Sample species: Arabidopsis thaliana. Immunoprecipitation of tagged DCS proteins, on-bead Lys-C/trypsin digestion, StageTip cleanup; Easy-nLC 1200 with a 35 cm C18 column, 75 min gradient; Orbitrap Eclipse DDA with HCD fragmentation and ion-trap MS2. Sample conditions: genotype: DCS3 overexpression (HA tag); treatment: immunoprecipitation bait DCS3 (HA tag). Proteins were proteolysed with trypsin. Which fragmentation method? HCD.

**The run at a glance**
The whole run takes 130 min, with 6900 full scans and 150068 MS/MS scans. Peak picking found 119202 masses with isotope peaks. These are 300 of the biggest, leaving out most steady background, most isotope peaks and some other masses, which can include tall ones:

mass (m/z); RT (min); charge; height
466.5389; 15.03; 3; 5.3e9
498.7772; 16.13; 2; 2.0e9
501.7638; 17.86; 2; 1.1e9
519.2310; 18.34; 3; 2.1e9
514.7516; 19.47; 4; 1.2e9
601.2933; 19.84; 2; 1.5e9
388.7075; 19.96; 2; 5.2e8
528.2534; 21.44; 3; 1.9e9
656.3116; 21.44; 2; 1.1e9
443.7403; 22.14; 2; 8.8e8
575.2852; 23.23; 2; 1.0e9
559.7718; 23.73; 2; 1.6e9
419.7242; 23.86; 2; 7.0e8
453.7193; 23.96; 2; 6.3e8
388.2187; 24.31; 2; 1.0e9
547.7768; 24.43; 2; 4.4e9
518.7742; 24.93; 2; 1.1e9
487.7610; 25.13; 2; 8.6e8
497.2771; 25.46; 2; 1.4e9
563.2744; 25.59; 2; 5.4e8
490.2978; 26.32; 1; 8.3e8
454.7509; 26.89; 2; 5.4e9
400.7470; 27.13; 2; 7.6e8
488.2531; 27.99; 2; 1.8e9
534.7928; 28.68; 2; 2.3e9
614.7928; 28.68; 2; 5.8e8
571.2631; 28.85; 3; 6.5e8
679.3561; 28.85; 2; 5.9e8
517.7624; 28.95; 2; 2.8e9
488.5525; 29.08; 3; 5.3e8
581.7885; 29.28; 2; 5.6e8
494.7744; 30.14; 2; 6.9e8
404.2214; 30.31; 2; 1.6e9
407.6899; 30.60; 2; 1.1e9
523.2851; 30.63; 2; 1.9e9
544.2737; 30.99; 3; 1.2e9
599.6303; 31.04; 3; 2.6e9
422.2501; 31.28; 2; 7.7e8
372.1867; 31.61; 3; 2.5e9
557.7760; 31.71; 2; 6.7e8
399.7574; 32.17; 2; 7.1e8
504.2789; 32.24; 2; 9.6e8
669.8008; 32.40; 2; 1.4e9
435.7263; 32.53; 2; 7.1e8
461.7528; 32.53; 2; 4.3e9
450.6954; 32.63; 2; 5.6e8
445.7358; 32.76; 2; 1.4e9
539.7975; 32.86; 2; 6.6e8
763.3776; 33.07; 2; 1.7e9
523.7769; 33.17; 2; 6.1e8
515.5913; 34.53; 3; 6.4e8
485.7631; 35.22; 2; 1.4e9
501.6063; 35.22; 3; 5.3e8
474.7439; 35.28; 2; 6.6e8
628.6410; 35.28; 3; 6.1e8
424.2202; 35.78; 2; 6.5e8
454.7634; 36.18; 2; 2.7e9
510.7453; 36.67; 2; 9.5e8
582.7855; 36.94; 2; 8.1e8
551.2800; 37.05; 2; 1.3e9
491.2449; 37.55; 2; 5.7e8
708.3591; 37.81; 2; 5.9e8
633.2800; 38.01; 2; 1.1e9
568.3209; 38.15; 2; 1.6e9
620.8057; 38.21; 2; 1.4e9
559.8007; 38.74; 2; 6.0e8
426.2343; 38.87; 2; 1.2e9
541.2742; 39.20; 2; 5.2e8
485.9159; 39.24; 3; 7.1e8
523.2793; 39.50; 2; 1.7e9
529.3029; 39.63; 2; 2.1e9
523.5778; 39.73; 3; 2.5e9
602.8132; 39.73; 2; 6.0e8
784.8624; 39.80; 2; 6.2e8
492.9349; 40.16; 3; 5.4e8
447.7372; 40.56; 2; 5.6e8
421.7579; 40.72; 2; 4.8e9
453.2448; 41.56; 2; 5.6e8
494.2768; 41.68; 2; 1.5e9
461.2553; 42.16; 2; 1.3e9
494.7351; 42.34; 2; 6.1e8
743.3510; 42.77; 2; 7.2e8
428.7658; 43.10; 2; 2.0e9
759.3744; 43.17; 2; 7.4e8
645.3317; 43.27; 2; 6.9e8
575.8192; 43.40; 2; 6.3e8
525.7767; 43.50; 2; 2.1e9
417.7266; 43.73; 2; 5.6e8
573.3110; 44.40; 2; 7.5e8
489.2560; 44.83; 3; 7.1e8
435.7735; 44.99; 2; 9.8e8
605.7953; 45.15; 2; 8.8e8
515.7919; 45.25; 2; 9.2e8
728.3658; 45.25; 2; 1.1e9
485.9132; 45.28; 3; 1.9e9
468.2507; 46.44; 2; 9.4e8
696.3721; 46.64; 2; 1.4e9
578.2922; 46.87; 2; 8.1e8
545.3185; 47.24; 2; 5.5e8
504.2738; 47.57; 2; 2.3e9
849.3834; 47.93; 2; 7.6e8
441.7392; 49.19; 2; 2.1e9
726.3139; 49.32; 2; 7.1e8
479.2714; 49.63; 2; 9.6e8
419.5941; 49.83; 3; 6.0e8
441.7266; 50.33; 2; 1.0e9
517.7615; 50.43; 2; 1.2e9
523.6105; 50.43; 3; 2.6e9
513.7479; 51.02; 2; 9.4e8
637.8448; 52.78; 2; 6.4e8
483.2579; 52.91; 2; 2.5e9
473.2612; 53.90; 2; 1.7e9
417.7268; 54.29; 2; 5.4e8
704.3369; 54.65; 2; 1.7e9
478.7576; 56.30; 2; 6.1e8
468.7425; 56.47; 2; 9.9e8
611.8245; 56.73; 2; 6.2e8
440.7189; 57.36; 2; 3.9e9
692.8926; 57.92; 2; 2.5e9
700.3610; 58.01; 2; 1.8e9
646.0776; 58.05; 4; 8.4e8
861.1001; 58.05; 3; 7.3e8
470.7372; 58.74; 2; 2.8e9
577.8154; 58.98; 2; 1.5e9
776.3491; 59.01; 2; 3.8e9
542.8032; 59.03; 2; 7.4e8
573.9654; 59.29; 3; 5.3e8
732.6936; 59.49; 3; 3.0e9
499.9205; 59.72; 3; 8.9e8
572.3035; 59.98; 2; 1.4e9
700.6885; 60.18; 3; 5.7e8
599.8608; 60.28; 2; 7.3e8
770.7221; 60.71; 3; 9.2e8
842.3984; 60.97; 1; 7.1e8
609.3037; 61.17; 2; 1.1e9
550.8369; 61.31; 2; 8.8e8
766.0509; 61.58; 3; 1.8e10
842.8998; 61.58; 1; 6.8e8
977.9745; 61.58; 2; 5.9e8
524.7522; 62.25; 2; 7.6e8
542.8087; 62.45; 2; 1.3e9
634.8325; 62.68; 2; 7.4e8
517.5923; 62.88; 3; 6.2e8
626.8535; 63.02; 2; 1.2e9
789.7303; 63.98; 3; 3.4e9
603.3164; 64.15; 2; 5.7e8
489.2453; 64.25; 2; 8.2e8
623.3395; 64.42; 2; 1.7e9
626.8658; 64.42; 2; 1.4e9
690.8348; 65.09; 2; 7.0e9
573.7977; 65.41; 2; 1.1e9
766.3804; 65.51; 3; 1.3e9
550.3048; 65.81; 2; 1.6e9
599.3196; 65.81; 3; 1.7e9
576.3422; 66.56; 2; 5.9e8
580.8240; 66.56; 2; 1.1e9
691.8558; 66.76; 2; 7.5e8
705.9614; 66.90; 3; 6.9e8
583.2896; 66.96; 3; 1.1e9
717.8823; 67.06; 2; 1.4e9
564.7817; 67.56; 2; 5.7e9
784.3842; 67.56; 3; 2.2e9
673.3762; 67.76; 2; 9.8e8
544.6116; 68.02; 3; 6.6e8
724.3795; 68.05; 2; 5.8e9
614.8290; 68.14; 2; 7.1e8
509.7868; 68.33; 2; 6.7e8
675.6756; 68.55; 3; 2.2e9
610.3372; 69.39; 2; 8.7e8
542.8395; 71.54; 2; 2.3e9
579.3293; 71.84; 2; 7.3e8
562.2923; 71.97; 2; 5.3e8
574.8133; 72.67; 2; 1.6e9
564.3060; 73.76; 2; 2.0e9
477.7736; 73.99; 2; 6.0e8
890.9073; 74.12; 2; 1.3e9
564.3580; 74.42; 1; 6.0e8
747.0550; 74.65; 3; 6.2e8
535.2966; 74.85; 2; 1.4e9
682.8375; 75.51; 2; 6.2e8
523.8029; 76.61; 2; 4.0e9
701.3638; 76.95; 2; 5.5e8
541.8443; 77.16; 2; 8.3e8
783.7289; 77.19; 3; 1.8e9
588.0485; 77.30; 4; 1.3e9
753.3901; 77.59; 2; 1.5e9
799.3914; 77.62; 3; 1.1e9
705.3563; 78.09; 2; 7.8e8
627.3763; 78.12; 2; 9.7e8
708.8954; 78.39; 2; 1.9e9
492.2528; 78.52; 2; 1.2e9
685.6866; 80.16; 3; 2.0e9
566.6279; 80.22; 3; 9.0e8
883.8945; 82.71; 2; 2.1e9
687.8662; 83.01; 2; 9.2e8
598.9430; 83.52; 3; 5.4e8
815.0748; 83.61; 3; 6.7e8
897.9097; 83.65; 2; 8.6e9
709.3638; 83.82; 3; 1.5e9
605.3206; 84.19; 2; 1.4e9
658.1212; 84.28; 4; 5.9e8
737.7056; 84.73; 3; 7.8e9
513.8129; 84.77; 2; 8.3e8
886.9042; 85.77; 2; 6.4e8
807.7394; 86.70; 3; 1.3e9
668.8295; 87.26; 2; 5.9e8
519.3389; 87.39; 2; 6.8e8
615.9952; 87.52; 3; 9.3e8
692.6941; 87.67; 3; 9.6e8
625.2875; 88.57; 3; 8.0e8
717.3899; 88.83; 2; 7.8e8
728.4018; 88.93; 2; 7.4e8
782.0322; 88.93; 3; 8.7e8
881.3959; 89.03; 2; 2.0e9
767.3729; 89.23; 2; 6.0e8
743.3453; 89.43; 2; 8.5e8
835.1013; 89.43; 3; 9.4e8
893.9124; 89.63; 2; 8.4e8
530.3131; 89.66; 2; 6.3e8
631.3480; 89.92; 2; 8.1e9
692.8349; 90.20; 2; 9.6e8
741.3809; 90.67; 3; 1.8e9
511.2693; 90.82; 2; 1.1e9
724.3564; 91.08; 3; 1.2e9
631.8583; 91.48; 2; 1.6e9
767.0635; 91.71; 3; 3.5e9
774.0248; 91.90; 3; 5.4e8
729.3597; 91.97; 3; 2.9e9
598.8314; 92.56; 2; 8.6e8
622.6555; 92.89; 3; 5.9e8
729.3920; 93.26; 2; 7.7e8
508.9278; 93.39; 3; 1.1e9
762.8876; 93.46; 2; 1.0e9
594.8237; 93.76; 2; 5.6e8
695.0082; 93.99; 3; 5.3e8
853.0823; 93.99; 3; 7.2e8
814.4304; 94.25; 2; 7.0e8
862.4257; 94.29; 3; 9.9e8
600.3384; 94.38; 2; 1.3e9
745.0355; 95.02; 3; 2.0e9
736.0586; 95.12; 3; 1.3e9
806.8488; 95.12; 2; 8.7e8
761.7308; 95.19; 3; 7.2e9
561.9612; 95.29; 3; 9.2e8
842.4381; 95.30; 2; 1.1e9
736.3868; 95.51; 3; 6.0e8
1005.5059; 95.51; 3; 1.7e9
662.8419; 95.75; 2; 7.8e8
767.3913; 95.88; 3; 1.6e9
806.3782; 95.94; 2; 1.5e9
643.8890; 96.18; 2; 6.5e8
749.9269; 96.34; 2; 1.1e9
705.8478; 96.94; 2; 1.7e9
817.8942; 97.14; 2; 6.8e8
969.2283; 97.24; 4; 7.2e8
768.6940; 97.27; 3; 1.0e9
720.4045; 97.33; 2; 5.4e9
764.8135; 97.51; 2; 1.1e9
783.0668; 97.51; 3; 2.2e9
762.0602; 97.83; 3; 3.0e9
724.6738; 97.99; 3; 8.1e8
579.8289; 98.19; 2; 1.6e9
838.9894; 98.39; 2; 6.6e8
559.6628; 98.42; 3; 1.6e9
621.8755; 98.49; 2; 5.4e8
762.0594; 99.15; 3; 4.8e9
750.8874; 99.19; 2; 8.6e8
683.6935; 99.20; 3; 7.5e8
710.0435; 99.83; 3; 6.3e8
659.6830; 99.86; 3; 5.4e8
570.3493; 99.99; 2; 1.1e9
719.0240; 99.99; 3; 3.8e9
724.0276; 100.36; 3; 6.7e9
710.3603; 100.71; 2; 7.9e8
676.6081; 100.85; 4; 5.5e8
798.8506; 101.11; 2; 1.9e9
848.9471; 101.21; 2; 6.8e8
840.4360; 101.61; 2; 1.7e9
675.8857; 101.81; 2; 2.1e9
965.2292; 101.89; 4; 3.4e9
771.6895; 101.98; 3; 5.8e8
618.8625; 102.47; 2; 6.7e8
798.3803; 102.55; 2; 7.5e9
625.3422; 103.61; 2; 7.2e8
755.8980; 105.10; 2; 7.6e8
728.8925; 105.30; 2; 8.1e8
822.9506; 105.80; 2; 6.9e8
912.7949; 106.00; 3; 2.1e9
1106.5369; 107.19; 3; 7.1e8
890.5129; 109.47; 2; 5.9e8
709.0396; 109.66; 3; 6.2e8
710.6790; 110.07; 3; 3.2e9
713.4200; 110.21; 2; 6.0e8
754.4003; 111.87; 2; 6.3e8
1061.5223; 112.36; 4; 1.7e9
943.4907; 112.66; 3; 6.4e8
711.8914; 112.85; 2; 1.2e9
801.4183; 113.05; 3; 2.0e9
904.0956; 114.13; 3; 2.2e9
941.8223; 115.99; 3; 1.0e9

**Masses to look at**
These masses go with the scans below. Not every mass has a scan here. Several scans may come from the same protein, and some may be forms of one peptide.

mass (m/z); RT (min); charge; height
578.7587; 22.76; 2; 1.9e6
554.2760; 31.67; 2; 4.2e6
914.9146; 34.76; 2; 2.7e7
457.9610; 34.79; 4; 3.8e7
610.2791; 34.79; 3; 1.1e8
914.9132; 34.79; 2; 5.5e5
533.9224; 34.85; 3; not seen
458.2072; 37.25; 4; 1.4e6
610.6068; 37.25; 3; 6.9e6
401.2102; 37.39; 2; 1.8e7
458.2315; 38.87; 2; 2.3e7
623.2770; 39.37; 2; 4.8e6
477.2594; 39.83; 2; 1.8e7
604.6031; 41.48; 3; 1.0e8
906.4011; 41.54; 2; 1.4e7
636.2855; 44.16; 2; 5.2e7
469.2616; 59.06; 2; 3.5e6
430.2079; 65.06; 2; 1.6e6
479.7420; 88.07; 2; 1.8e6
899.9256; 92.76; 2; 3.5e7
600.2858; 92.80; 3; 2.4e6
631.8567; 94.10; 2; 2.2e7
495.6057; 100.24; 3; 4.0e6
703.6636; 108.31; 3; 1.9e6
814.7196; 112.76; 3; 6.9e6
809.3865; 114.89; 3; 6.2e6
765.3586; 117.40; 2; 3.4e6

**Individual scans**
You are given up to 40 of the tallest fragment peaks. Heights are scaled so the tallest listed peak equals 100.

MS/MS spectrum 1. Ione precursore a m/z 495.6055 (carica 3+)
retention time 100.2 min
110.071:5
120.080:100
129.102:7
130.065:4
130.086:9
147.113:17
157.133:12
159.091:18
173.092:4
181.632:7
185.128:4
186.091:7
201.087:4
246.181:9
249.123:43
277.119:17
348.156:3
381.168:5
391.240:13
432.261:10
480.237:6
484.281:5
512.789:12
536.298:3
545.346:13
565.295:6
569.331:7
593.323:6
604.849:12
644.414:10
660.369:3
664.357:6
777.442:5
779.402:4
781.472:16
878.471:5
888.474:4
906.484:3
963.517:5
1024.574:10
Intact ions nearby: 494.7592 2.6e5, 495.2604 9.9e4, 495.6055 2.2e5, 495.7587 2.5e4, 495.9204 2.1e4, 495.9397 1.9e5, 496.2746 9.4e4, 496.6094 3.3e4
Likeliest peptide: FEALGWHVIWVK (0.99)
Ion assignments: H immonium (110.071), F immonium (120.080), y1-18 (129.102), y1-17 (130.086), y1 (147.113), AL-28 internal (157.133), W immonium (159.091), EA-28 internal (173.092), AL internal (185.128), EA internal (201.087), y2 (246.181), a2 (249.123), b2 (277.119), b3 (348.156), GWH internal (381.168), y6(2+) (391.240), y3 (432.261), GWHV internal (480.237), y7(2+) (484.281), y8(2+) (512.789), WHVI internal (536.298), y4 (545.346), y9(2+) (569.331), y10(2+) (604.849), y5 (644.414), y11-18(2+) (660.369), y6 (781.472), y8 (1024.574)

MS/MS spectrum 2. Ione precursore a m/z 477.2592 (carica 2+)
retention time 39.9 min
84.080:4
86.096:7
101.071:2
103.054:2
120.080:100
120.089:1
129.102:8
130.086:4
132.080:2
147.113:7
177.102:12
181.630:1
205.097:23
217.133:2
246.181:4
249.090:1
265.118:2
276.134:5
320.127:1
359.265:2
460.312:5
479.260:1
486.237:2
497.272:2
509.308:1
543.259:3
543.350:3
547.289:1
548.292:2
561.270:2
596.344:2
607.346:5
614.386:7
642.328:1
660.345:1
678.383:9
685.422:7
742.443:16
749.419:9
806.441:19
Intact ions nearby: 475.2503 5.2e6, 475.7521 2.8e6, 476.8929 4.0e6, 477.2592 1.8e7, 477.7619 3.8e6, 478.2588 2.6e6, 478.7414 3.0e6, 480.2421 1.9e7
Likeliest peptide: FGAAM(+15.99)TLVK (0.99)
Ion assignments: K-17 immonium (84.080), L/I immonium (86.096), F immonium (120.080), y1-18 (129.102), y1-17 (130.086), y1 (147.113), a2 (177.102), b2 (205.097), y2 (246.181), M(+15.99)T internal (249.090), b3 (276.134), AM(+15.99)T internal (320.127), y3 (359.265), y4 (460.312), y5-64 (543.350), y5 (607.346), y6-64 (614.386), y6 (678.383), y7-64 (685.422), y8-64 (742.443), y7 (749.419), y8 (806.441)

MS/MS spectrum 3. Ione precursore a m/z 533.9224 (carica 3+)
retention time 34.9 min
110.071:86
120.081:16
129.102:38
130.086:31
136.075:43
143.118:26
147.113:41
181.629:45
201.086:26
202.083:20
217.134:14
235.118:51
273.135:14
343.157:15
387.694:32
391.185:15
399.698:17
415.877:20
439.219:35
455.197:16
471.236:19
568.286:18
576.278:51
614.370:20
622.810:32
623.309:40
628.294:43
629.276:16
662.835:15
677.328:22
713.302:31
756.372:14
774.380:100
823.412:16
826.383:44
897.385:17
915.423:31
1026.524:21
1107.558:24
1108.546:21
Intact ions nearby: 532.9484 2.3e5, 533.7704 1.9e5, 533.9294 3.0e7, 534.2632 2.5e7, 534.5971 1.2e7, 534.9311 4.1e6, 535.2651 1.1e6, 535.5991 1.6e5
Likeliest peptide: GSNPHGYLPTHYEK (0.99)
Ion assignments: H immonium (110.071), y1-18 (129.102), y1-17 (130.086), Y immonium (136.075), y1 (147.113), SN internal (202.083), PH internal (235.118), y6(2+) (387.694), y3 (439.219), HGYL internal (471.236), PHGYL internal (568.286), y4 (576.278), y10(2+) (622.810), y10(2+) isotope (623.309), y5 (677.328), b7 (713.302), y6-18 (756.372), y6 (774.380), b8 (826.383), y9 (1107.558)

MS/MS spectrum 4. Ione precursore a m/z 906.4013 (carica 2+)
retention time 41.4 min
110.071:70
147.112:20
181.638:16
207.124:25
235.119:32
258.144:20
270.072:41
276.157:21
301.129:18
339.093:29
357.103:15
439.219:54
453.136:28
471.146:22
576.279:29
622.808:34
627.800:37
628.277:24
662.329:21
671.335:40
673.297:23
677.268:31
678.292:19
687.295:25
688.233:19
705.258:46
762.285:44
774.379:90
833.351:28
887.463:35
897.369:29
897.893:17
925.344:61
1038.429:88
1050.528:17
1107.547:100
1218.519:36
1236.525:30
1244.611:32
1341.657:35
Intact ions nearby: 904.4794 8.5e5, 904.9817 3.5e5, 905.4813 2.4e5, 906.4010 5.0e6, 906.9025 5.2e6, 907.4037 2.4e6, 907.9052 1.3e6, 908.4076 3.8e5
Compared with scan 3, this peptide measures about 212.04 Da heavier. Recurring here: that scan's y1, y3, y4, y6, y9 and y10(2+). Moved by the same mass: that scan's b7 to 925.344 (b9 here), b8 to 1038.429 (b10 here).
Likeliest peptide: DN(-17.03)GSNPHGYLPTHYEK (0.70)
Ion assignments: H immonium (110.071), y1 (147.112), PH-28 internal (207.124), PH internal (235.119), y2-18 (258.144), b3 (270.072), y2 (276.157), HY internal (301.129), b4-18 (339.093), b4 (357.103), y3 (439.219), b5-18 (453.136), b5 (471.146), y4 (576.279), y10(2+) (622.808), PTHYE internal (628.277), y11-18(2+) (662.329), y11(2+) (671.335), a7 (677.268), b13-18(2+) (678.292), b13(2+) (687.295), b7-17 (688.233), b7 (705.258), b8 (762.285), y6 (774.379), b15(2+) (833.351), y7 (887.463), p-17(2+) (897.893), b9 (925.344), b10 (1038.429), y8 (1050.528), y9 (1107.547), b12-18 (1218.519), b12 (1236.525), y10 (1244.611), y11 (1341.657)

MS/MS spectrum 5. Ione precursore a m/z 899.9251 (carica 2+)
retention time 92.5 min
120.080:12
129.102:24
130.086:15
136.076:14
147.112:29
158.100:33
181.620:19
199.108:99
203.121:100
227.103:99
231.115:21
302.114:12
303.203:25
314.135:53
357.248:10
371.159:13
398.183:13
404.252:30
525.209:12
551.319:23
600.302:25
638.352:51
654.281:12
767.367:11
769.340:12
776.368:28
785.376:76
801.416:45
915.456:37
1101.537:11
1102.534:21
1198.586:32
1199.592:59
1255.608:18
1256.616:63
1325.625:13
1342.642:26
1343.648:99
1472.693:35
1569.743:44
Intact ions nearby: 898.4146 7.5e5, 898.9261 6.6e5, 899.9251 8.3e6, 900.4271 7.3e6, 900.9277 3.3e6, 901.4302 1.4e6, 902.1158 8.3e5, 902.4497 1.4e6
Likeliest peptide: MVPESGPWNYSFTGVK (0.99)
Ion assignments: F immonium (120.080), y1-18 (129.102), y1-17 (130.086), Y immonium (136.076), y1 (147.112), a2 (203.121), b2 (231.115), y3 (303.203), PES internal (314.135), PESG internal (371.159), PWN internal (398.183), y4 (404.252), y5 (551.319), y6 (638.352), y14-17(2+) (776.368), y7 (801.416), y8 (915.456), y9 (1101.537), y10 (1198.586), y11 (1255.608), y12-17 (1325.625), y12 (1342.642)

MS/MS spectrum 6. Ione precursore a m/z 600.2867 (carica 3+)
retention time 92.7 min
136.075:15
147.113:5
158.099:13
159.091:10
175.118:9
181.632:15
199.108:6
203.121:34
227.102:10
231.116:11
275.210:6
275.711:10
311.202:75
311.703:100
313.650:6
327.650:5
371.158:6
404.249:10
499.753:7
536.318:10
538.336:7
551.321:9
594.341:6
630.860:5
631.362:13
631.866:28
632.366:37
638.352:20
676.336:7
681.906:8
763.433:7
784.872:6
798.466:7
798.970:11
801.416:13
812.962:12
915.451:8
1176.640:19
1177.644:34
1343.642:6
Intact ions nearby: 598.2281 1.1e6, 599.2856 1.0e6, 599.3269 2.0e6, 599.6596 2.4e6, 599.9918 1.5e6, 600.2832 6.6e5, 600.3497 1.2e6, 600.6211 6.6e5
The same neutral mass as scan 5, at another charge and at about the same time. Recurring here: scan 5's b2, y1, y4, y5, y6, y7 and y8.
Likeliest peptide: MVPESGPWNYSFTGVK (0.90)
Ion assignments: Y immonium (136.075), y1 (147.113), W immonium (159.091), a2 (203.121), b2 (231.116), PESG internal (371.158), y4 (404.249), y5 (551.321), y6 (638.352), y14(2+) (784.872), y7 (801.416), y8 (915.451)

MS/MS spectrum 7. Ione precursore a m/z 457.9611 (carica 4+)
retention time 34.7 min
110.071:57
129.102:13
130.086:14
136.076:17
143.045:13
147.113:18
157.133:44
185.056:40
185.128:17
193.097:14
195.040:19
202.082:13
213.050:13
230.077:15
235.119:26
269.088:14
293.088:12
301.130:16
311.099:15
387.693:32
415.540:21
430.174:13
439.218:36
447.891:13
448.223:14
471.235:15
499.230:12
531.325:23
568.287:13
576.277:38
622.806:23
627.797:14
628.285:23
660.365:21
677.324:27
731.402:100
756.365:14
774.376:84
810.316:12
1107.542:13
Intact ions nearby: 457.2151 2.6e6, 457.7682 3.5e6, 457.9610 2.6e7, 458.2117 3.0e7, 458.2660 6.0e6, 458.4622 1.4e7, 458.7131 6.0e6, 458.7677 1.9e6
Against scan 3, the neutral mass is about 229.07 Da heavier. The peaks in common include that scan's y1, y3, y4, y5, y6, y6(2+), y9 and y10(2+).
Likeliest peptide: DNGSNPHGYLPTHYEK (0.99)
Ion assignments: H immonium (110.071), y1-18 (129.102), y1-17 (130.086), Y immonium (136.076), y1 (147.113), a2 (202.082), b2-17 (213.050), b2 (230.077), PH internal (235.119), b3-18 (269.088), HY internal (301.130), y6(2+) (387.693), y10(3+) (415.540), HYE internal (430.174), y3 (439.218), y11(3+) (447.891), y11(3+) isotope (448.223), HGYL internal (471.235), PTHY internal (499.230), PHGYL internal (568.287), y4 (576.277), y10(2+) (622.806), y5 (677.324), y6-18 (756.365), y6 (774.376), y9 (1107.542)

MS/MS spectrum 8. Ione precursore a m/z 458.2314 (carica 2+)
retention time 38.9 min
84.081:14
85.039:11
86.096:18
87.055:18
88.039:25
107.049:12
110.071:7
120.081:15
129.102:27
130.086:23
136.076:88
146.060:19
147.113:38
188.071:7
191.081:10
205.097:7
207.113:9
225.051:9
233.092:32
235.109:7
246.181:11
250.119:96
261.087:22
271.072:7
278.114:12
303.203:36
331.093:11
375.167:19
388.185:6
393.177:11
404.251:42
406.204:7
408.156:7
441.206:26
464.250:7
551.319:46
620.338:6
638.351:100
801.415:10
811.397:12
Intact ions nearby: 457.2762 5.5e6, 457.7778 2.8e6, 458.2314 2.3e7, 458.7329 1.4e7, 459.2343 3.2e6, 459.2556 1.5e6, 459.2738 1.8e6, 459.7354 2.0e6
Relative to scan 5, the neutral mass is about 883.39 Da lighter. Recurring here: scan 5's y1, y3, y4, y5, y6 and y7.
Likeliest peptide: NYSFTGVK (0.99)
Ion assignments: K-17 immonium (84.081), a1 (87.055), F immonium (120.081), y1-18 (129.102), y1-17 (130.086), Y immonium (136.076), y1 (147.113), SF-28 internal (207.113), SF internal (235.109), y2 (246.181), a2 (250.119), b2-17 (261.087), b2 (278.114), y3 (303.203), SFTG internal (393.177), y4 (404.251), y5 (551.319), y6-18 (620.338), y6 (638.351), y7 (801.415)

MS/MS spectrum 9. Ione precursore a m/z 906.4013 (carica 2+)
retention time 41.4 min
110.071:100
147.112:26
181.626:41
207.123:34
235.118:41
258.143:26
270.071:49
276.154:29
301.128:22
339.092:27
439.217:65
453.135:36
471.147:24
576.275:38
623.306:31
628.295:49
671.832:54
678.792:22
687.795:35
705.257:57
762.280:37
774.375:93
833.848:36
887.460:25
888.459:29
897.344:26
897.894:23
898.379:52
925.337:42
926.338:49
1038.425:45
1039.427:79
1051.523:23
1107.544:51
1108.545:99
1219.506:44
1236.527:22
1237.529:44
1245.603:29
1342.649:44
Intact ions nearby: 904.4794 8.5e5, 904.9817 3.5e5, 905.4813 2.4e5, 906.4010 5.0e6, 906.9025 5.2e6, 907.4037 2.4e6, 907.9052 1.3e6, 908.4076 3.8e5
Against scan 7, this peptide measures about 17.03 Da lighter. Shared peaks include scan 7's y1, y3, y4, y6 and y9.
Likeliest peptide: DN(-17.03)GSNPHGYLPTHYEK (0.70)
Ion assignments: H immonium (110.071), y1 (147.112), PH-28 internal (207.123), PH internal (235.118), y2-18 (258.143), b3 (270.071), y2 (276.154), HY internal (301.128), b4-18 (339.092), y3 (439.217), b5-18 (453.135), b5 (471.147), y4 (576.275), b7 (705.257), b8 (762.280), y6 (774.375), y7 (887.460), a9 (897.344), p-17(2+) (897.894), b9 (925.337), b9 isotope (926.338), b10 (1038.425), y9 (1107.544), b12-17 (1219.506), b12 (1236.527)

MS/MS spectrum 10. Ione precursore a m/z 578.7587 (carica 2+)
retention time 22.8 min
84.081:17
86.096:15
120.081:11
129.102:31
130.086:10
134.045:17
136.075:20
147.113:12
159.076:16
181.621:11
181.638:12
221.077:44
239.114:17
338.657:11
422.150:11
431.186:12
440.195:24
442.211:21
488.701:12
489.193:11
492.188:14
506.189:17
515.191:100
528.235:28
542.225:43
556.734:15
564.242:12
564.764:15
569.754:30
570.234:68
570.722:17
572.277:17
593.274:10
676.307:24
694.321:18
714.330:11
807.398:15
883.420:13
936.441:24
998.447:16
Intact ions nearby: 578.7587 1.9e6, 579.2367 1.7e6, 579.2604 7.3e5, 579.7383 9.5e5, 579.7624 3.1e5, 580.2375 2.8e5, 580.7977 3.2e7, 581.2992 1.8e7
Likeliest peptide: HTPEGATLESD (0.99)
Ion assignments: L/I immonium (86.096), y1 (134.045), y2 (221.077), b2 (239.114), b7-18(2+) (338.657), p-18(2+) (569.754), b6 (593.274), b7-18 (676.307), b7 (694.321), b8 (807.398), b9 (936.441)

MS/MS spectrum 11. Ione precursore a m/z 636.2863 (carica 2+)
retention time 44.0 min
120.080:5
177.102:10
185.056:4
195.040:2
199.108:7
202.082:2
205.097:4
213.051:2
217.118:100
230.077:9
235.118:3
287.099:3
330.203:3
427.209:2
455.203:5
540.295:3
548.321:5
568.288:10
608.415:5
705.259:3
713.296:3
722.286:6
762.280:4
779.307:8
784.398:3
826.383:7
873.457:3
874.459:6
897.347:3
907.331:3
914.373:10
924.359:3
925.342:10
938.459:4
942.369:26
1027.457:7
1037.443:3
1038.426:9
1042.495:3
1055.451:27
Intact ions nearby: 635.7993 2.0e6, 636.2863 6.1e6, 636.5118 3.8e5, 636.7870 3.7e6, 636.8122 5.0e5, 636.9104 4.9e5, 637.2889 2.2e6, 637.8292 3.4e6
Likeliest peptide: DNGSNPHGYLPT (0.99)
Ion assignments: y2-18 (199.108), a2 (202.082), b2-17 (213.051), y2 (217.118), b2 (230.077), PH internal (235.118), b3 (287.099), y3 (330.203), PHGY internal (455.203), PHGYL internal (568.288), b7-17 (705.259), b7 (722.286), b8-17 (762.280), b8 (779.307), y7 (784.398), a9 (914.373), b9-18 (924.359), b9-17 (925.342), b9 (942.369), a10 (1027.457), b10-18 (1037.443), b10-17 (1038.426), y10 (1042.495), b10 (1055.451)

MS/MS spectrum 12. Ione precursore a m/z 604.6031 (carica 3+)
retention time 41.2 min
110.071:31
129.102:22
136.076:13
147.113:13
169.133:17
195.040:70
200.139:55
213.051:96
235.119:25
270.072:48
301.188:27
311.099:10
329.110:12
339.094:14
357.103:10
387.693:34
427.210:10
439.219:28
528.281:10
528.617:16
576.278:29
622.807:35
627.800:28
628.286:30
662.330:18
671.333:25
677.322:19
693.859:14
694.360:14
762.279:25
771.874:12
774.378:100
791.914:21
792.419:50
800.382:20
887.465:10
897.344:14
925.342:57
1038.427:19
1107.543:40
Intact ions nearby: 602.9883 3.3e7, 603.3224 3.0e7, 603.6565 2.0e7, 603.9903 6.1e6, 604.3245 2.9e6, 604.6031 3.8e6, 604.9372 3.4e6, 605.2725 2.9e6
Compared with scan 7, this peptide measures about 17.03 Da lighter. Recurring here: that scan's y1, y3, y4, y5, y6, y6(2+), y9 and y10(2+). Moved by the same mass: scan 7's b2 to 213.051.
Likeliest peptide: DN(-17.03)GSNPHGYLPTHYEK (0.75)
Ion assignments: H immonium (110.071), y1-18 (129.102), Y immonium (136.076), y1 (147.113), b2-18 (195.040), b2 (213.051), PH internal (235.119), b3 (270.072), a4 (329.110), b4-18 (339.094), b4 (357.103), y6(2+) (387.693), y3 (439.219), y4 (576.278), y10(2+) (622.807), y11-18(2+) (662.330), y11(2+) (671.333), y5 (677.322), b8 (762.279), y13(2+) (771.874), y6 (774.378), y14(2+) (800.382), y7 (887.465), a9 (897.344), b9 (925.342), b10 (1038.427), y9 (1107.543)

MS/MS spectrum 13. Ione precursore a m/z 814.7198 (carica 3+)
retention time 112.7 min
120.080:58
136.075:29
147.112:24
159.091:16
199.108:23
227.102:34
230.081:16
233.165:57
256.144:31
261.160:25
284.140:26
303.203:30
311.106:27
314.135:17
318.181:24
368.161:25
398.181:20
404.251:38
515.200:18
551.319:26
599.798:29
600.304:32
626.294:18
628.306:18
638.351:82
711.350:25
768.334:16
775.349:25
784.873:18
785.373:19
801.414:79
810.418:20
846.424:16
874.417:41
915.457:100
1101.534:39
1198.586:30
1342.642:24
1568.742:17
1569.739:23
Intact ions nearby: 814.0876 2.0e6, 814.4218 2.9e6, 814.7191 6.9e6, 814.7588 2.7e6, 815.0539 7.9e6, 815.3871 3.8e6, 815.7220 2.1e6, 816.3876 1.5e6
Against scan 6, this peptide measures about 643.30 Da heavier. The peaks in common include scan 6's y1, y4, y5, y6, y7, y8 and y14(2+). Moved by the same mass: scan 6's b2 to 874.417 (b7 here).
Likeliest peptide: FLGFYM(+15.99)VPESGPWNYSFTGVK (0.99)
Ion assignments: F immonium (120.080), Y immonium (136.075), y1 (147.112), W immonium (159.091), PE-28 internal (199.108), PE internal (227.102), a2 (233.165), PW-28 internal (256.144), b2 (261.160), PW internal (284.140), y3 (303.203), YM(+15.99) internal (311.106), PES internal (314.135), b3 (318.181), GFY internal (368.161), PWN internal (398.181), y4 (404.251), y5 (551.319), y10(2+) (599.798), y10(2+) isotope (600.304), y6 (638.351), b6-64 (711.350), b6 (775.349), y14(2+) (784.873), y14(2+) isotope (785.373), y7 (801.414), b7-64 (810.418), a7 (846.424), b7 (874.417), y8 (915.457), y9 (1101.534), y10 (1198.586), y12 (1342.642), y14 (1568.742), y14 isotope (1569.739)

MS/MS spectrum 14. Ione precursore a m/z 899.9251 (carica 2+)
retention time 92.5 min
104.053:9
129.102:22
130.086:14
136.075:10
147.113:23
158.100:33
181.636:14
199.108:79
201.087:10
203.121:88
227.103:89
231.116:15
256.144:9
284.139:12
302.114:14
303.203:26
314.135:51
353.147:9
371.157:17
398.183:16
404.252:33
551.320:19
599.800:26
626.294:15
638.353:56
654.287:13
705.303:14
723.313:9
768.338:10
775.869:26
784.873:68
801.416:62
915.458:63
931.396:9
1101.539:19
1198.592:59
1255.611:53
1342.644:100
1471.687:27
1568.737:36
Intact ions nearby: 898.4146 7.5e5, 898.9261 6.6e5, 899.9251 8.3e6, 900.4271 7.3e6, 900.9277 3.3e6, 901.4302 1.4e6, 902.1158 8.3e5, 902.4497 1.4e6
Same precursor as scan 5 and at about the same time. Shared peaks include scan 5's y5, y6, y7, y8, y9, y10, y11 and y12.
Likeliest peptide: MVPESGPWNYSFTGVK (0.99)
Ion assignments: M immonium (104.053), y1-18 (129.102), y1-17 (130.086), Y immonium (136.075), y1 (147.113), PE-28 internal (199.108), a2 (203.121), PE internal (227.103), b2 (231.116), PW-28 internal (256.144), PW internal (284.139), y3 (303.203), PES internal (314.135), PESG internal (371.157), PWN internal (398.183), y4 (404.252), y5 (551.320), y10(2+) (599.800), y6 (638.353), PESGPW internal (654.287), y14-18(2+) (775.869), y14(2+) (784.873), y7 (801.416), y8 (915.458), y9 (1101.539), y10 (1198.592), y11 (1255.611), y12 (1342.644), y13 (1471.687), y14 (1568.737)

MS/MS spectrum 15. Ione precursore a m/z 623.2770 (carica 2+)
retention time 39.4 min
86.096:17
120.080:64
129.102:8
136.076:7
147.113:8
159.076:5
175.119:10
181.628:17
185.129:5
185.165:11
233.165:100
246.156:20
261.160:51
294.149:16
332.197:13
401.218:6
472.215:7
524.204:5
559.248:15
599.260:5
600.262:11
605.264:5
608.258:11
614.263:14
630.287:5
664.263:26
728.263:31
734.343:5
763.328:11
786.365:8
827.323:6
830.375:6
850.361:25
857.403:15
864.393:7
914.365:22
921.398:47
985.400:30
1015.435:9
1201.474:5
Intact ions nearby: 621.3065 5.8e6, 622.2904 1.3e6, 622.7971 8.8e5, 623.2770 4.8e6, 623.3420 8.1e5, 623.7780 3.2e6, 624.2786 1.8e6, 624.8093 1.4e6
Likeliest peptide: FLASVGM(+15.99)DDM(+15.99)K (0.99)
Ion assignments: L/I immonium (86.096), F immonium (120.080), y1-18 (129.102), y1 (147.113), AS internal (159.076), LA internal (185.129), a2 (233.165), b2 (261.160), y2 (294.149), b3 (332.197), b4-18 (401.218), y4 (524.204), y6-64 (664.263), y6 (728.263), y7-64 (763.328), y7 (827.323), y8-64 (850.361), y8 (914.365), y9-64 (921.398), y9 (985.400)

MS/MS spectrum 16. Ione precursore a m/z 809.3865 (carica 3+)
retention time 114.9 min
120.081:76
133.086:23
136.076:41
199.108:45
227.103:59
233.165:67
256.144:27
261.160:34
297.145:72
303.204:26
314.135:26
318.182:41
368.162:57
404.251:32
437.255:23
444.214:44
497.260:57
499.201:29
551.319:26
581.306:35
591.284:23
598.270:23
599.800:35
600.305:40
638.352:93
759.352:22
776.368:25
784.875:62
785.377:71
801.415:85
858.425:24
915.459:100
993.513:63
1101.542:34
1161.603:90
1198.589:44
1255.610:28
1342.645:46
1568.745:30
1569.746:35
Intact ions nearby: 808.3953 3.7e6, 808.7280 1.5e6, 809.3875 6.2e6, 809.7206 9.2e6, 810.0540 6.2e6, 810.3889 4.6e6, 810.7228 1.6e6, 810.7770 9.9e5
Compared with scan 13, this peptide measures about 16.00 Da lighter. Recurring here: scan 13's y7, y8, y9, y10, y10(2+), y12, y14 and y14(2+). Shifted by that mass: that scan's b6 to 759.352, b7 to 858.425.
Likeliest peptide: FLGFYMVPESGPWNYSFTGVK (0.99)
Ion assignments: F immonium (120.081), Y immonium (136.076), PE-28 internal (199.108), PE internal (227.103), a2 (233.165), b2 (261.160), y3 (303.204), PES internal (314.135), b3 (318.182), GFY internal (368.162), y4 (404.251), GFYM internal (499.201), y5 (551.319), y10-17(2+) (591.284), y10(2+) (599.800), y10(2+) isotope (600.305), y6 (638.352), b6 (759.352), y14(2+) (784.875), y14(2+) isotope (785.377), y7 (801.415), b7 (858.425), y8 (915.459), y9 (1101.542), y10 (1198.589), y11 (1255.610), y12 (1342.645), y14 (1568.745), y14 isotope (1569.746)

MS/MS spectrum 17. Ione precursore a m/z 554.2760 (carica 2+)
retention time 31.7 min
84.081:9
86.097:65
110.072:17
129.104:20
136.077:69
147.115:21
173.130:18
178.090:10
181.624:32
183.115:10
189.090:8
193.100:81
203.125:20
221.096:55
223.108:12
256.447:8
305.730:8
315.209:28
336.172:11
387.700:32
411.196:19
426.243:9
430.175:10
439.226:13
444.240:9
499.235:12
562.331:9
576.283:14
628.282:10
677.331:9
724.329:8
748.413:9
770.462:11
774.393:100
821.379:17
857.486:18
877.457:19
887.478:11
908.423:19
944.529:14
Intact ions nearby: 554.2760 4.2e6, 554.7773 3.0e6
Compared with scan 3, the neutral mass is about 492.21 Da lighter. Shared peaks include that scan's y1, y3, y4, y5, y6 and y6(2+). Moved by the same mass: scan 3's b7 to 221.096 (b2 here).
Likeliest peptide: GYLPTHYEK (0.99)
Ion assignments: K-17 immonium (84.081), L/I immonium (86.097), H immonium (110.072), y1-18 (129.104), Y immonium (136.077), y1 (147.115), a2 (193.100), b2 (221.096), PTH internal (336.172), y6(2+) (387.700), y3 (439.226), y7(2+) (444.240), PTHY internal (499.235), y4 (576.283), PTHYE internal (628.282), y5 (677.331), y6 (774.393), y7 (887.478)

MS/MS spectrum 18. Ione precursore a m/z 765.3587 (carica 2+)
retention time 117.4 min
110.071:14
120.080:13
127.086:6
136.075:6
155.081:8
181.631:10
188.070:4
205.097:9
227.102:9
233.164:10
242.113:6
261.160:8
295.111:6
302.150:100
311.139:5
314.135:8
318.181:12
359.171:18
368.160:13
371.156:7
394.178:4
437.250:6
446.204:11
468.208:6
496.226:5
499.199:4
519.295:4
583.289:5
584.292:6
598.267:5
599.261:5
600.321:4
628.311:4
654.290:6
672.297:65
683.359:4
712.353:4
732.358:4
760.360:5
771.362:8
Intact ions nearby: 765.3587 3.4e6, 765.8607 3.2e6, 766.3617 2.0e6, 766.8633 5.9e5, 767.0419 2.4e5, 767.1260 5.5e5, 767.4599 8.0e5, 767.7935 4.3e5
Relative to scan 16, this peptide measures about 896.43 Da lighter. The peaks in common include scan 16's b2 and b3. Shifted by that mass: that scan's y10 to 302.150 (y2 here), y11 to 359.171 (y3 here), y12 to 446.204 (y4 here), y14 to 672.297 (y6 here).
Likeliest peptide: FLGFYMVPESGPW (0.99)
Ion assignments: F immonium (120.080), GP-28 internal (127.086), Y immonium (136.075), GP internal (155.081), y1 (205.097), PE internal (227.102), a2 (233.164), SGP internal (242.113), b2 (261.160), YM internal (295.111), y2 (302.150), FY internal (311.139), PES internal (314.135), b3 (318.181), y3 (359.171), GFY internal (368.160), PESG internal (371.156), YMV internal (394.178), y4 (446.204), PESGP internal (468.208), GFYM internal (499.199), a5 (600.321), b5 (628.311), y6-18 (654.290), y6 (672.297), y7 (771.362)

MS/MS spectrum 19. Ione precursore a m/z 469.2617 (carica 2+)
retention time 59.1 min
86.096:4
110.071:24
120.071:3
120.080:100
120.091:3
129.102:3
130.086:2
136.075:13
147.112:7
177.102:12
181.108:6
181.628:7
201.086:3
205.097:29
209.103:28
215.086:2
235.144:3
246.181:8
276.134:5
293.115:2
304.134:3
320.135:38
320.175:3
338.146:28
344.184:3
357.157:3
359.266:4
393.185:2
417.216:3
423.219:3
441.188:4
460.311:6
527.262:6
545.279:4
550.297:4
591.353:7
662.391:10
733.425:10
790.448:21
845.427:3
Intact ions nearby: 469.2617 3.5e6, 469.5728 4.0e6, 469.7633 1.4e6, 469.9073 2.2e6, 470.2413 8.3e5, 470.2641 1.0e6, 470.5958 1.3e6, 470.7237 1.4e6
Against scan 2, this peptide measures about 16.00 Da lighter. Recurring here: scan 2's b2, b3, y1, y2, y3 and y4. Shifted by that mass: scan 2's y5 to 591.353, y6 to 662.391, y7 to 733.425, y8 to 790.448.
Likeliest peptide: FGAAMTLVK (0.99)
Ion assignments: L/I immonium (86.096), F immonium (120.080), y1-18 (129.102), y1-17 (130.086), y1 (147.112), a2 (177.102), b2 (205.097), y2 (246.181), b3 (276.134), AMT internal (304.134), y3 (359.266), AMTL internal (417.216), y4 (460.311), y5 (591.353), y6 (662.391), y7 (733.425), y8 (790.448)

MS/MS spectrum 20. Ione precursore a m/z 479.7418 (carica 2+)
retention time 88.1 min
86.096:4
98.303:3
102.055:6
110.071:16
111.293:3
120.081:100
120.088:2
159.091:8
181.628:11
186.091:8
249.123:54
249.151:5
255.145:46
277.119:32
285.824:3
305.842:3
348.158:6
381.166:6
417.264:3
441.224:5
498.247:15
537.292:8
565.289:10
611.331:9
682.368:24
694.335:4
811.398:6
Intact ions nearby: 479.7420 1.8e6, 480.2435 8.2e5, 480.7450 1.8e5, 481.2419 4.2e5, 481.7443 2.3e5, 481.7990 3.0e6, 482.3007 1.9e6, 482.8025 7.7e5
Relative to scan 1, this peptide measures about 526.33 Da lighter. Shared peaks include scan 1's b2 and b3. Shifted by that mass: scan 1's y6 to 255.145 (y2 here), y8 to 498.247 (y4 here).
Likeliest peptide: FEALGWHV (0.99)
Ion assignments: L/I immonium (86.096), E immonium (102.055), H immonium (110.071), F immonium (120.081), W immonium (159.091), a2 (249.123), y2 (255.145), b2 (277.119), b3 (348.158), GWH internal (381.166), y3 (441.224), y4 (498.247), y5 (611.331), y6 (682.368)

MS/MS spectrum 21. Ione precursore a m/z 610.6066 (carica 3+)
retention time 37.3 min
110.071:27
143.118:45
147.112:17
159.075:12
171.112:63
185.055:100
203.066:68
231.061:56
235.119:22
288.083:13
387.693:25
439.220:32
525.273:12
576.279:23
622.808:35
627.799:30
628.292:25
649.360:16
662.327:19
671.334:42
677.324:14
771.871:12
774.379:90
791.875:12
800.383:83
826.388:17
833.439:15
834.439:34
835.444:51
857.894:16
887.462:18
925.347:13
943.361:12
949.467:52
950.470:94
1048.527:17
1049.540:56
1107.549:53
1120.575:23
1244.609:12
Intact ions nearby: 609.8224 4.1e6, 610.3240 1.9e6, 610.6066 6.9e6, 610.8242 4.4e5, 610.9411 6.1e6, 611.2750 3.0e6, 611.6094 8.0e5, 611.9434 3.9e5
Relative to scan 7, the neutral mass is about 0.98 Da heavier. Shared peaks include scan 7's y1, y3, y4, y5, y6, y6(2+), y9 and y10(2+). Shifted by that mass: scan 7's b2 to 231.061.
Likeliest peptide: DN(+0.98)GSNPHGYLPTHYEK (0.99)
Ion assignments: H immonium (110.071), y1 (147.112), a2 (203.066), b2 (231.061), PH internal (235.119), b3 (288.083), y6(2+) (387.693), y3 (439.220), y4 (576.279), y10(2+) (622.808), y11-18(2+) (662.327), y11(2+) (671.334), y5 (677.324), y13(2+) (771.871), y6 (774.379), y14-17(2+) (791.875), y14(2+) (800.383), y15(2+) (857.894), y7 (887.462), b9-18 (925.347), b9 (943.361), y9 (1107.549), y10 (1244.609)

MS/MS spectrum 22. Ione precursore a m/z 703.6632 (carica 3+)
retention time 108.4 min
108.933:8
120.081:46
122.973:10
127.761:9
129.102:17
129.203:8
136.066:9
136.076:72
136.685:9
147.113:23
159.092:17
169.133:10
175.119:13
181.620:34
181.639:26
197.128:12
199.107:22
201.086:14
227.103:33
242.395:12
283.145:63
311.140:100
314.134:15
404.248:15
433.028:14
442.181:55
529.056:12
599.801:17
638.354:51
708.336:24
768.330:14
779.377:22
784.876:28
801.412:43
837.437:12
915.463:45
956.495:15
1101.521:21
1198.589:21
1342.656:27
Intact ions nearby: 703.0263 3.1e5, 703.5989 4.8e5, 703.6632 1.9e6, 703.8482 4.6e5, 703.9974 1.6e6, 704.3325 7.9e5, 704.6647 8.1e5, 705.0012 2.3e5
Relative to scan 6, the neutral mass is about 310.13 Da heavier. Recurring here: scan 6's y1, y4, y6, y7, y8 and y14(2+).
Likeliest peptide: FYMVPESGPWNYSFTGVK (0.99)
Ion assignments: F immonium (120.081), y1-18 (129.102), Y immonium (136.076), y1 (147.113), W immonium (159.092), VP-28 internal (169.133), VP internal (197.128), PE-28 internal (199.107), PE internal (227.103), a2 (283.145), b2 (311.140), PES internal (314.134), y4 (404.248), b3 (442.181), y10(2+) (599.801), y6 (638.354), y14(2+) (784.876), y7 (801.412), y8 (915.463), y10 (1198.589), y12 (1342.656)

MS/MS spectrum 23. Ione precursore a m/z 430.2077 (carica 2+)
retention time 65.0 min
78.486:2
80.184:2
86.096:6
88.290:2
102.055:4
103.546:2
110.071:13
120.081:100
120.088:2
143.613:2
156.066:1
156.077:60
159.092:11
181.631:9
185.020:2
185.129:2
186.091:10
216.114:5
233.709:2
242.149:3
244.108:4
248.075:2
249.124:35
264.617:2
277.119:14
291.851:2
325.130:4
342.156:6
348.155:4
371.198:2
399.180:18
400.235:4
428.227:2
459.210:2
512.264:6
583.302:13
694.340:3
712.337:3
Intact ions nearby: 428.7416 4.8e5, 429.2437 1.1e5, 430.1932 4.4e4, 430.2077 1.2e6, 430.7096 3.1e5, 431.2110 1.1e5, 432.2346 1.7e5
Against scan 20, this peptide measures about 99.07 Da lighter. Shared peaks include that scan's b2 and b3. Moved by the same mass: that scan's y2 to 156.077 (y1 here), y3 to 342.156 (y2 here), y4 to 399.180 (y3 here), y5 to 512.264 (y4 here), y6 to 583.302 (y5 here).
Likeliest peptide: FEALGWH (0.99)
Ion assignments: L/I immonium (86.096), E immonium (102.055), H immonium (110.071), F immonium (120.081), y1 (156.077), W immonium (159.092), AL internal (185.129), GW-28 internal (216.114), ALG internal (242.149), GW internal (244.108), a2 (249.124), b2 (277.119), y2 (342.156), b3 (348.155), y3 (399.180), ALGW internal (428.227), y4 (512.264), y5 (583.302), y6-18 (694.340), y6 (712.337)

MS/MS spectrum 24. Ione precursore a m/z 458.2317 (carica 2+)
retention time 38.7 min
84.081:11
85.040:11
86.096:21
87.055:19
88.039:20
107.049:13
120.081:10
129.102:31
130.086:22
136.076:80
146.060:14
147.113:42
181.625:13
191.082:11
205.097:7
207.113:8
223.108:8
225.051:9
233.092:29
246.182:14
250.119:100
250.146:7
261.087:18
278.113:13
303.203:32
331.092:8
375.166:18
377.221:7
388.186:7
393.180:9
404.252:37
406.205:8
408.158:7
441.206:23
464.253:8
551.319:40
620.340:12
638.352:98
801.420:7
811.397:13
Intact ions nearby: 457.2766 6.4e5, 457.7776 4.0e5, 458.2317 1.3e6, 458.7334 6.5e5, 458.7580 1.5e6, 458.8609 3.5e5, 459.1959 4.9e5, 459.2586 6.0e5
The same precursor as scan 8 and at about the same time. The peaks in common include scan 8's b2, y1, y2, y3, y4, y5, y6 and y7.
Likeliest peptide: NYSFTGVK (0.99)
Ion assignments: K-17 immonium (84.081), a1 (87.055), F immonium (120.081), y1-18 (129.102), y1-17 (130.086), Y immonium (136.076), y1 (147.113), y2 (246.182), a2 (250.119), b2-17 (261.087), b2 (278.113), y3 (303.203), SFTG internal (393.180), y4 (404.252), y5 (551.319), y6-18 (620.340), y6 (638.352), y7 (801.420)

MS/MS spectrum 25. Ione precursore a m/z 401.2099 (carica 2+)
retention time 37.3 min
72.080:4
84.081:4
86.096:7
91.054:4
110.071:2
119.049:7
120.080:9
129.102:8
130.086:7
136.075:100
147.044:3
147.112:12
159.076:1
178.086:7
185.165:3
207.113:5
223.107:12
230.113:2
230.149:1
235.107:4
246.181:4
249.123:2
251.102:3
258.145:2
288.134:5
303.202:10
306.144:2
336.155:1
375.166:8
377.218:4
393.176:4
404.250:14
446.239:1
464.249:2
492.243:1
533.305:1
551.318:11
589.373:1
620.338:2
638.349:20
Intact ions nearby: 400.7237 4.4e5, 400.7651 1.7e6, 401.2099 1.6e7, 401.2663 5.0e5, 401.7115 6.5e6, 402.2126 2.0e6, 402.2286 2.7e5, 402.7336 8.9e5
Against scan 8, this peptide measures about 114.04 Da lighter. Shared peaks include scan 8's y1, y2, y3, y4, y5 and y6.
Likeliest peptide: YSFTGVK (0.99)
Ion assignments: V immonium (72.080), K-17 immonium (84.081), F immonium (120.080), y1-18 (129.102), y1-17 (130.086), Y immonium (136.075), y1 (147.112), TG internal (159.076), SF-28 internal (207.113), a2 (223.107), SF internal (235.107), y2 (246.181), FT internal (249.123), b2 (251.102), TGV internal (258.145), FTG-18 internal (288.134), y3 (303.202), FTG internal (306.144), SFT internal (336.155), SFTG internal (393.176), y4 (404.250), y5-18 (533.305), y5 (551.318), y6-18 (620.338), y6 (638.349)

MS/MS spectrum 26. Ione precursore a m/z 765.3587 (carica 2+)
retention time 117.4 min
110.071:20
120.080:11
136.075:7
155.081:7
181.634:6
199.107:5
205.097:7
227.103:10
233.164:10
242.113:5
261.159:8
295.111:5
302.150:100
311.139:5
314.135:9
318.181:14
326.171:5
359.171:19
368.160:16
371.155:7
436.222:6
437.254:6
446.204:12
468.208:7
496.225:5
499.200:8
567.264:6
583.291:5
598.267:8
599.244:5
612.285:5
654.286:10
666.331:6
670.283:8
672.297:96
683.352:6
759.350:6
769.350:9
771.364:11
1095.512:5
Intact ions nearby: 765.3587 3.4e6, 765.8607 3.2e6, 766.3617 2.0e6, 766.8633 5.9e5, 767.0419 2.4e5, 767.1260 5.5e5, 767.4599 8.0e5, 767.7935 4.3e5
The same precursor as scan 18 and at about the same time. The peaks in common include scan 18's b2, b3, y1, y2, y3, y4, y6 and y7.
Likeliest peptide: FLGFYMVPESGPW (0.99)
Ion assignments: F immonium (120.080), Y immonium (136.075), GP internal (155.081), PE-28 internal (199.107), y1 (205.097), PE internal (227.103), a2 (233.164), SGP internal (242.113), b2 (261.159), YM internal (295.111), y2 (302.150), FY internal (311.139), PES internal (314.135), b3 (318.181), VPE internal (326.171), y3 (359.171), GFY internal (368.160), PESG internal (371.155), y4 (446.204), PESGP internal (468.208), GFYM internal (499.200), y6-18 (654.286), y6 (672.297), b6 (759.350), y7 (771.364)

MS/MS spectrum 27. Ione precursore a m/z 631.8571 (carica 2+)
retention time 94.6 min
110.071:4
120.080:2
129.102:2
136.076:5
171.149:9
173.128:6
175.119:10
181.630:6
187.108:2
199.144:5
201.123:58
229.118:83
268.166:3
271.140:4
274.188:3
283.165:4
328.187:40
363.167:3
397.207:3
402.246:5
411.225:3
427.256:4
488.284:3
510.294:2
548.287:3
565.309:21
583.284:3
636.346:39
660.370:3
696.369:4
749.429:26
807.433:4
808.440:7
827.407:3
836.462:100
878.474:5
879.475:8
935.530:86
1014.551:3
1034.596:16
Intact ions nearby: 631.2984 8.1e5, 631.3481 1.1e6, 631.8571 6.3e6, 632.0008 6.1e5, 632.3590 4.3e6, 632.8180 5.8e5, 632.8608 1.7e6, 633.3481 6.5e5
Likeliest peptide: LDVVAYNTVIR (0.90)
Ion assignments: Y immonium (136.076), VV-28 internal (171.149), y1 (175.119), VV internal (199.144), a2 (201.123), b2 (229.118), b3 (328.187), b4 (427.256), y7 (836.462), y8 (935.530), y9 (1034.596)

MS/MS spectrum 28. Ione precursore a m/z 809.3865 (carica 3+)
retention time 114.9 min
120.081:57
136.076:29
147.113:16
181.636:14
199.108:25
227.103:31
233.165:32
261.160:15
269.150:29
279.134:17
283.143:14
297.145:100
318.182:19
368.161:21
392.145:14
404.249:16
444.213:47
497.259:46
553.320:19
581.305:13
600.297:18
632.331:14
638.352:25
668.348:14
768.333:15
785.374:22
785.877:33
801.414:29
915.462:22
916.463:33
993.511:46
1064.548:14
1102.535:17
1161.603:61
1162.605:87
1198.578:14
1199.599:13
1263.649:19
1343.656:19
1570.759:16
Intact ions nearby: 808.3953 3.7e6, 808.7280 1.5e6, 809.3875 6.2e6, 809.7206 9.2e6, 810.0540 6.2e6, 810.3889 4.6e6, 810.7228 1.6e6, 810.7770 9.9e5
The same precursor as scan 16 and at about the same time. The peaks in common include that scan's b2, b3, y4, y6, y7 and y8.
Likeliest peptide: FLGFYMVPESGPWNYSFTGVK (0.90)
Ion assignments: F immonium (120.081), Y immonium (136.076), y1 (147.113), a2 (233.165), b2 (261.160), b3 (318.182), GFY internal (368.161), y4 (404.249), y6 (638.352), y7 (801.414), y8 (915.462)

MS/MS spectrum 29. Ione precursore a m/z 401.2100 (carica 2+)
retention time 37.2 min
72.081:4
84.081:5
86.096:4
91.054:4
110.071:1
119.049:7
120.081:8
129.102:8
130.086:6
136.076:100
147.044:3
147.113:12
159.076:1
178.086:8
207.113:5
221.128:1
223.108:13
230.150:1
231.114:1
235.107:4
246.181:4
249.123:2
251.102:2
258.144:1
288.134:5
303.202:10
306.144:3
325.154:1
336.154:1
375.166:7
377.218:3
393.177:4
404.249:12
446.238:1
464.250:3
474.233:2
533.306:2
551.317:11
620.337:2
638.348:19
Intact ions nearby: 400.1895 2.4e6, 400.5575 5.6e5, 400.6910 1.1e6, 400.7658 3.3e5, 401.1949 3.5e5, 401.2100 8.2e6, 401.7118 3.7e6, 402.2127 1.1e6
Same precursor as scan 25 and at about the same time. Shared peaks include that scan's b2, y1, y2, y3, y4, y5 and y6.
Likeliest peptide: YSFTGVK (0.99)
Ion assignments: V immonium (72.081), K-17 immonium (84.081), F immonium (120.081), y1-18 (129.102), y1-17 (130.086), Y immonium (136.076), y1 (147.113), TG internal (159.076), SF-28 internal (207.113), FT-28 internal (221.128), a2 (223.108), FT-18 internal (231.114), SF internal (235.107), y2 (246.181), FT internal (249.123), b2 (251.102), TGV internal (258.144), FTG-18 internal (288.134), y3 (303.202), FTG internal (306.144), SFT internal (336.154), SFTG internal (393.177), y4 (404.249), y5-18 (533.306), y5 (551.317), y6-18 (620.337), y6 (638.348)

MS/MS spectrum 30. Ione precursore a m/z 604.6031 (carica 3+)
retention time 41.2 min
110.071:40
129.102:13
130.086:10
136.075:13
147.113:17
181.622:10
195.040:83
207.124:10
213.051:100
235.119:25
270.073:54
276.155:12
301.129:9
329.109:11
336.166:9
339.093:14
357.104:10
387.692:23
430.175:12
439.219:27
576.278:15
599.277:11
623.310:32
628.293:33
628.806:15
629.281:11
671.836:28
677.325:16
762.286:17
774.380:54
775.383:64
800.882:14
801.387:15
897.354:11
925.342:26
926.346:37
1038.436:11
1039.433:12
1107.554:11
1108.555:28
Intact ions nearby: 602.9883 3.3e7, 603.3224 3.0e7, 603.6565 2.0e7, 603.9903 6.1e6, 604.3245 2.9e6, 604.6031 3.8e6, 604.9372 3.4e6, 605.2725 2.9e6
Against scan 7, this peptide measures about 17.03 Da lighter. Recurring here: that scan's y1, y3, y4, y5, y6, y6(2+) and y9. Shifted by that mass: that scan's b2 to 213.051.
Likeliest peptide: DN(-17.03)GSNPHGYLPTHYEK (0.75)
Ion assignments: H immonium (110.071), y1-18 (129.102), y1-17 (130.086), Y immonium (136.075), y1 (147.113), b2-18 (195.040), PH-28 internal (207.124), b2 (213.051), PH internal (235.119), b3 (270.073), y2 (276.155), HY internal (301.129), a4 (329.109), PTH internal (336.166), b4-18 (339.093), b4 (357.104), y6(2+) (387.692), HYE internal (430.175), y3 (439.219), y4 (576.278), y5 (677.325), b8 (762.286), y6 (774.380), a9 (897.354), b9 (925.342), b10 (1038.436), b10 isotope (1039.433), y9 (1107.554)

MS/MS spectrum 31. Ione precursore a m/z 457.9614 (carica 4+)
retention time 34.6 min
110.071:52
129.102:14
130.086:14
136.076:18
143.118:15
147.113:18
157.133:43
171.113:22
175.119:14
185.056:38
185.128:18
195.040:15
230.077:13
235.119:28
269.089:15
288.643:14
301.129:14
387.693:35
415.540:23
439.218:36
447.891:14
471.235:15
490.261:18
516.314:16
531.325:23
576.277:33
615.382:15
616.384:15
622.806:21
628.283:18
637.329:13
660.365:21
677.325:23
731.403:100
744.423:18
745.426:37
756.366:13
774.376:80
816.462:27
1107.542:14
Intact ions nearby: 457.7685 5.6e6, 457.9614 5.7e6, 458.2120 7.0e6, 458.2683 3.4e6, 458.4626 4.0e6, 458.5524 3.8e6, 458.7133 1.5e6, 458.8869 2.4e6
Same precursor as scan 7 and at about the same time. The peaks in common include that scan's y4, y5, y6, y6(2+), y9, y10(2+), y10(3+) and y11(3+).
Likeliest peptide: DNGSNPHGYLPTHYEK (0.99)
Ion assignments: H immonium (110.071), y1-18 (129.102), y1-17 (130.086), Y immonium (136.076), y1 (147.113), b2 (230.077), PH internal (235.119), b3-18 (269.089), y4(2+) (288.643), HY internal (301.129), y6(2+) (387.693), y10(3+) (415.540), y3 (439.218), y11(3+) (447.891), HGYL internal (471.235), y4 (576.277), y10(2+) (622.806), y5 (677.325), y6-18 (756.366), y6 (774.376), y9 (1107.542)

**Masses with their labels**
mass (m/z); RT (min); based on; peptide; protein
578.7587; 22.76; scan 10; HTPEGATLESD; TKL-1
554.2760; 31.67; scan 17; GYLPTHYEK; PRP8A (or a close relative)
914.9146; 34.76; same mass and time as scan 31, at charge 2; DNGSNPHGYLPTHYEK; PRP8A
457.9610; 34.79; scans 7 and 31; DNGSNPHGYLPTHYEK; PRP8A
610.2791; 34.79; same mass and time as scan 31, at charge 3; DNGSNPHGYLPTHYEK; PRP8A
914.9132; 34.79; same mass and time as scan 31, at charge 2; DNGSNPHGYLPTHYEK; PRP8A
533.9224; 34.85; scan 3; GSNPHGYLPTHYEK; PRP8A (or a close relative)
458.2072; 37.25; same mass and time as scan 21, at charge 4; DN(+0.98)GSNPHGYLPTHYEK; PRP8A
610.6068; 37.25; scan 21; DN(+0.98)GSNPHGYLPTHYEK; PRP8A
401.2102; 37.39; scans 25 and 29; YSFTGVK; PRP8A
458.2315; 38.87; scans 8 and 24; NYSFTGVK; PRP8A
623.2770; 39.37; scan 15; FLASVGM(+15.99)DDM(+15.99)K; GLTP1
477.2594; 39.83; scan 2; FGAAM(+15.99)TLVK; GLTP1
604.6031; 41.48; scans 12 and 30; DN(-17.03)GSNPHGYLPTHYEK (uncertain); PRP8A, if the peptide is right
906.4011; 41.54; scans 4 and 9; DN(-17.03)GSNPHGYLPTHYEK (uncertain); PRP8A, if the peptide is right
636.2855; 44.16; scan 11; DNGSNPHGYLPT; PRP8A
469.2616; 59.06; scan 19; FGAAMTLVK; GLTP1
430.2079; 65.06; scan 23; FEALGWH; TKL-1 (or a close relative)
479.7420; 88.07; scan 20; FEALGWHV; TKL-1 (or a close relative)
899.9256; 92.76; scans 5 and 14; MVPESGPWNYSFTGVK; PRP8A
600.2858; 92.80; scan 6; MVPESGPWNYSFTGVK; PRP8A
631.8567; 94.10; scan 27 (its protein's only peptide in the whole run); LDVVAYNTVIR; At1g80550 (rests on one peptide)
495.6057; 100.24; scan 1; FEALGWHVIWVK; TKL-1 (or a close relative)
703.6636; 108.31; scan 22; FYMVPESGPWNYSFTGVK; PRP8A
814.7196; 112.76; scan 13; FLGFYM(+15.99)VPESGPWNYSFTGVK; PRP8A
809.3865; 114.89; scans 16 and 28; FLGFYMVPESGPWNYSFTGVK; PRP8A
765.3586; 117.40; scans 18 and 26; FLGFYMVPESGPW; PRP8A

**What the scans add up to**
- Scans 1, 10, 20 and 23: 4 peptides of Transketolase-1, chloroplastic (TKL-1, Q8RWV0). These scans cover residues 283-294 and 376-386 of its 741 residues. 3 of the peptides could also come from a close relative.
- Scans 2, 15 and 19: 2 peptides of Glycolipid transfer protein 1 (GLTP1, O22797). These scans cover residues 42-50 and 190-200 of its 202 residues.
- Scans 3, 5, 6, 7, 8, 11, 13, 14, 16, 17, 18, 21, 22, 24, 25, 26, 28, 29 and 31: 10 peptides of Pre-mRNA-processing-splicing factor 8A (PRP8A, Q9SSD2). These scans cover residues 2267-2282 and 2291-2311 of its 2359 residues. 2 of the peptides could also come from a close relative. Scans 4, 9, 12 and 30 may belong here too.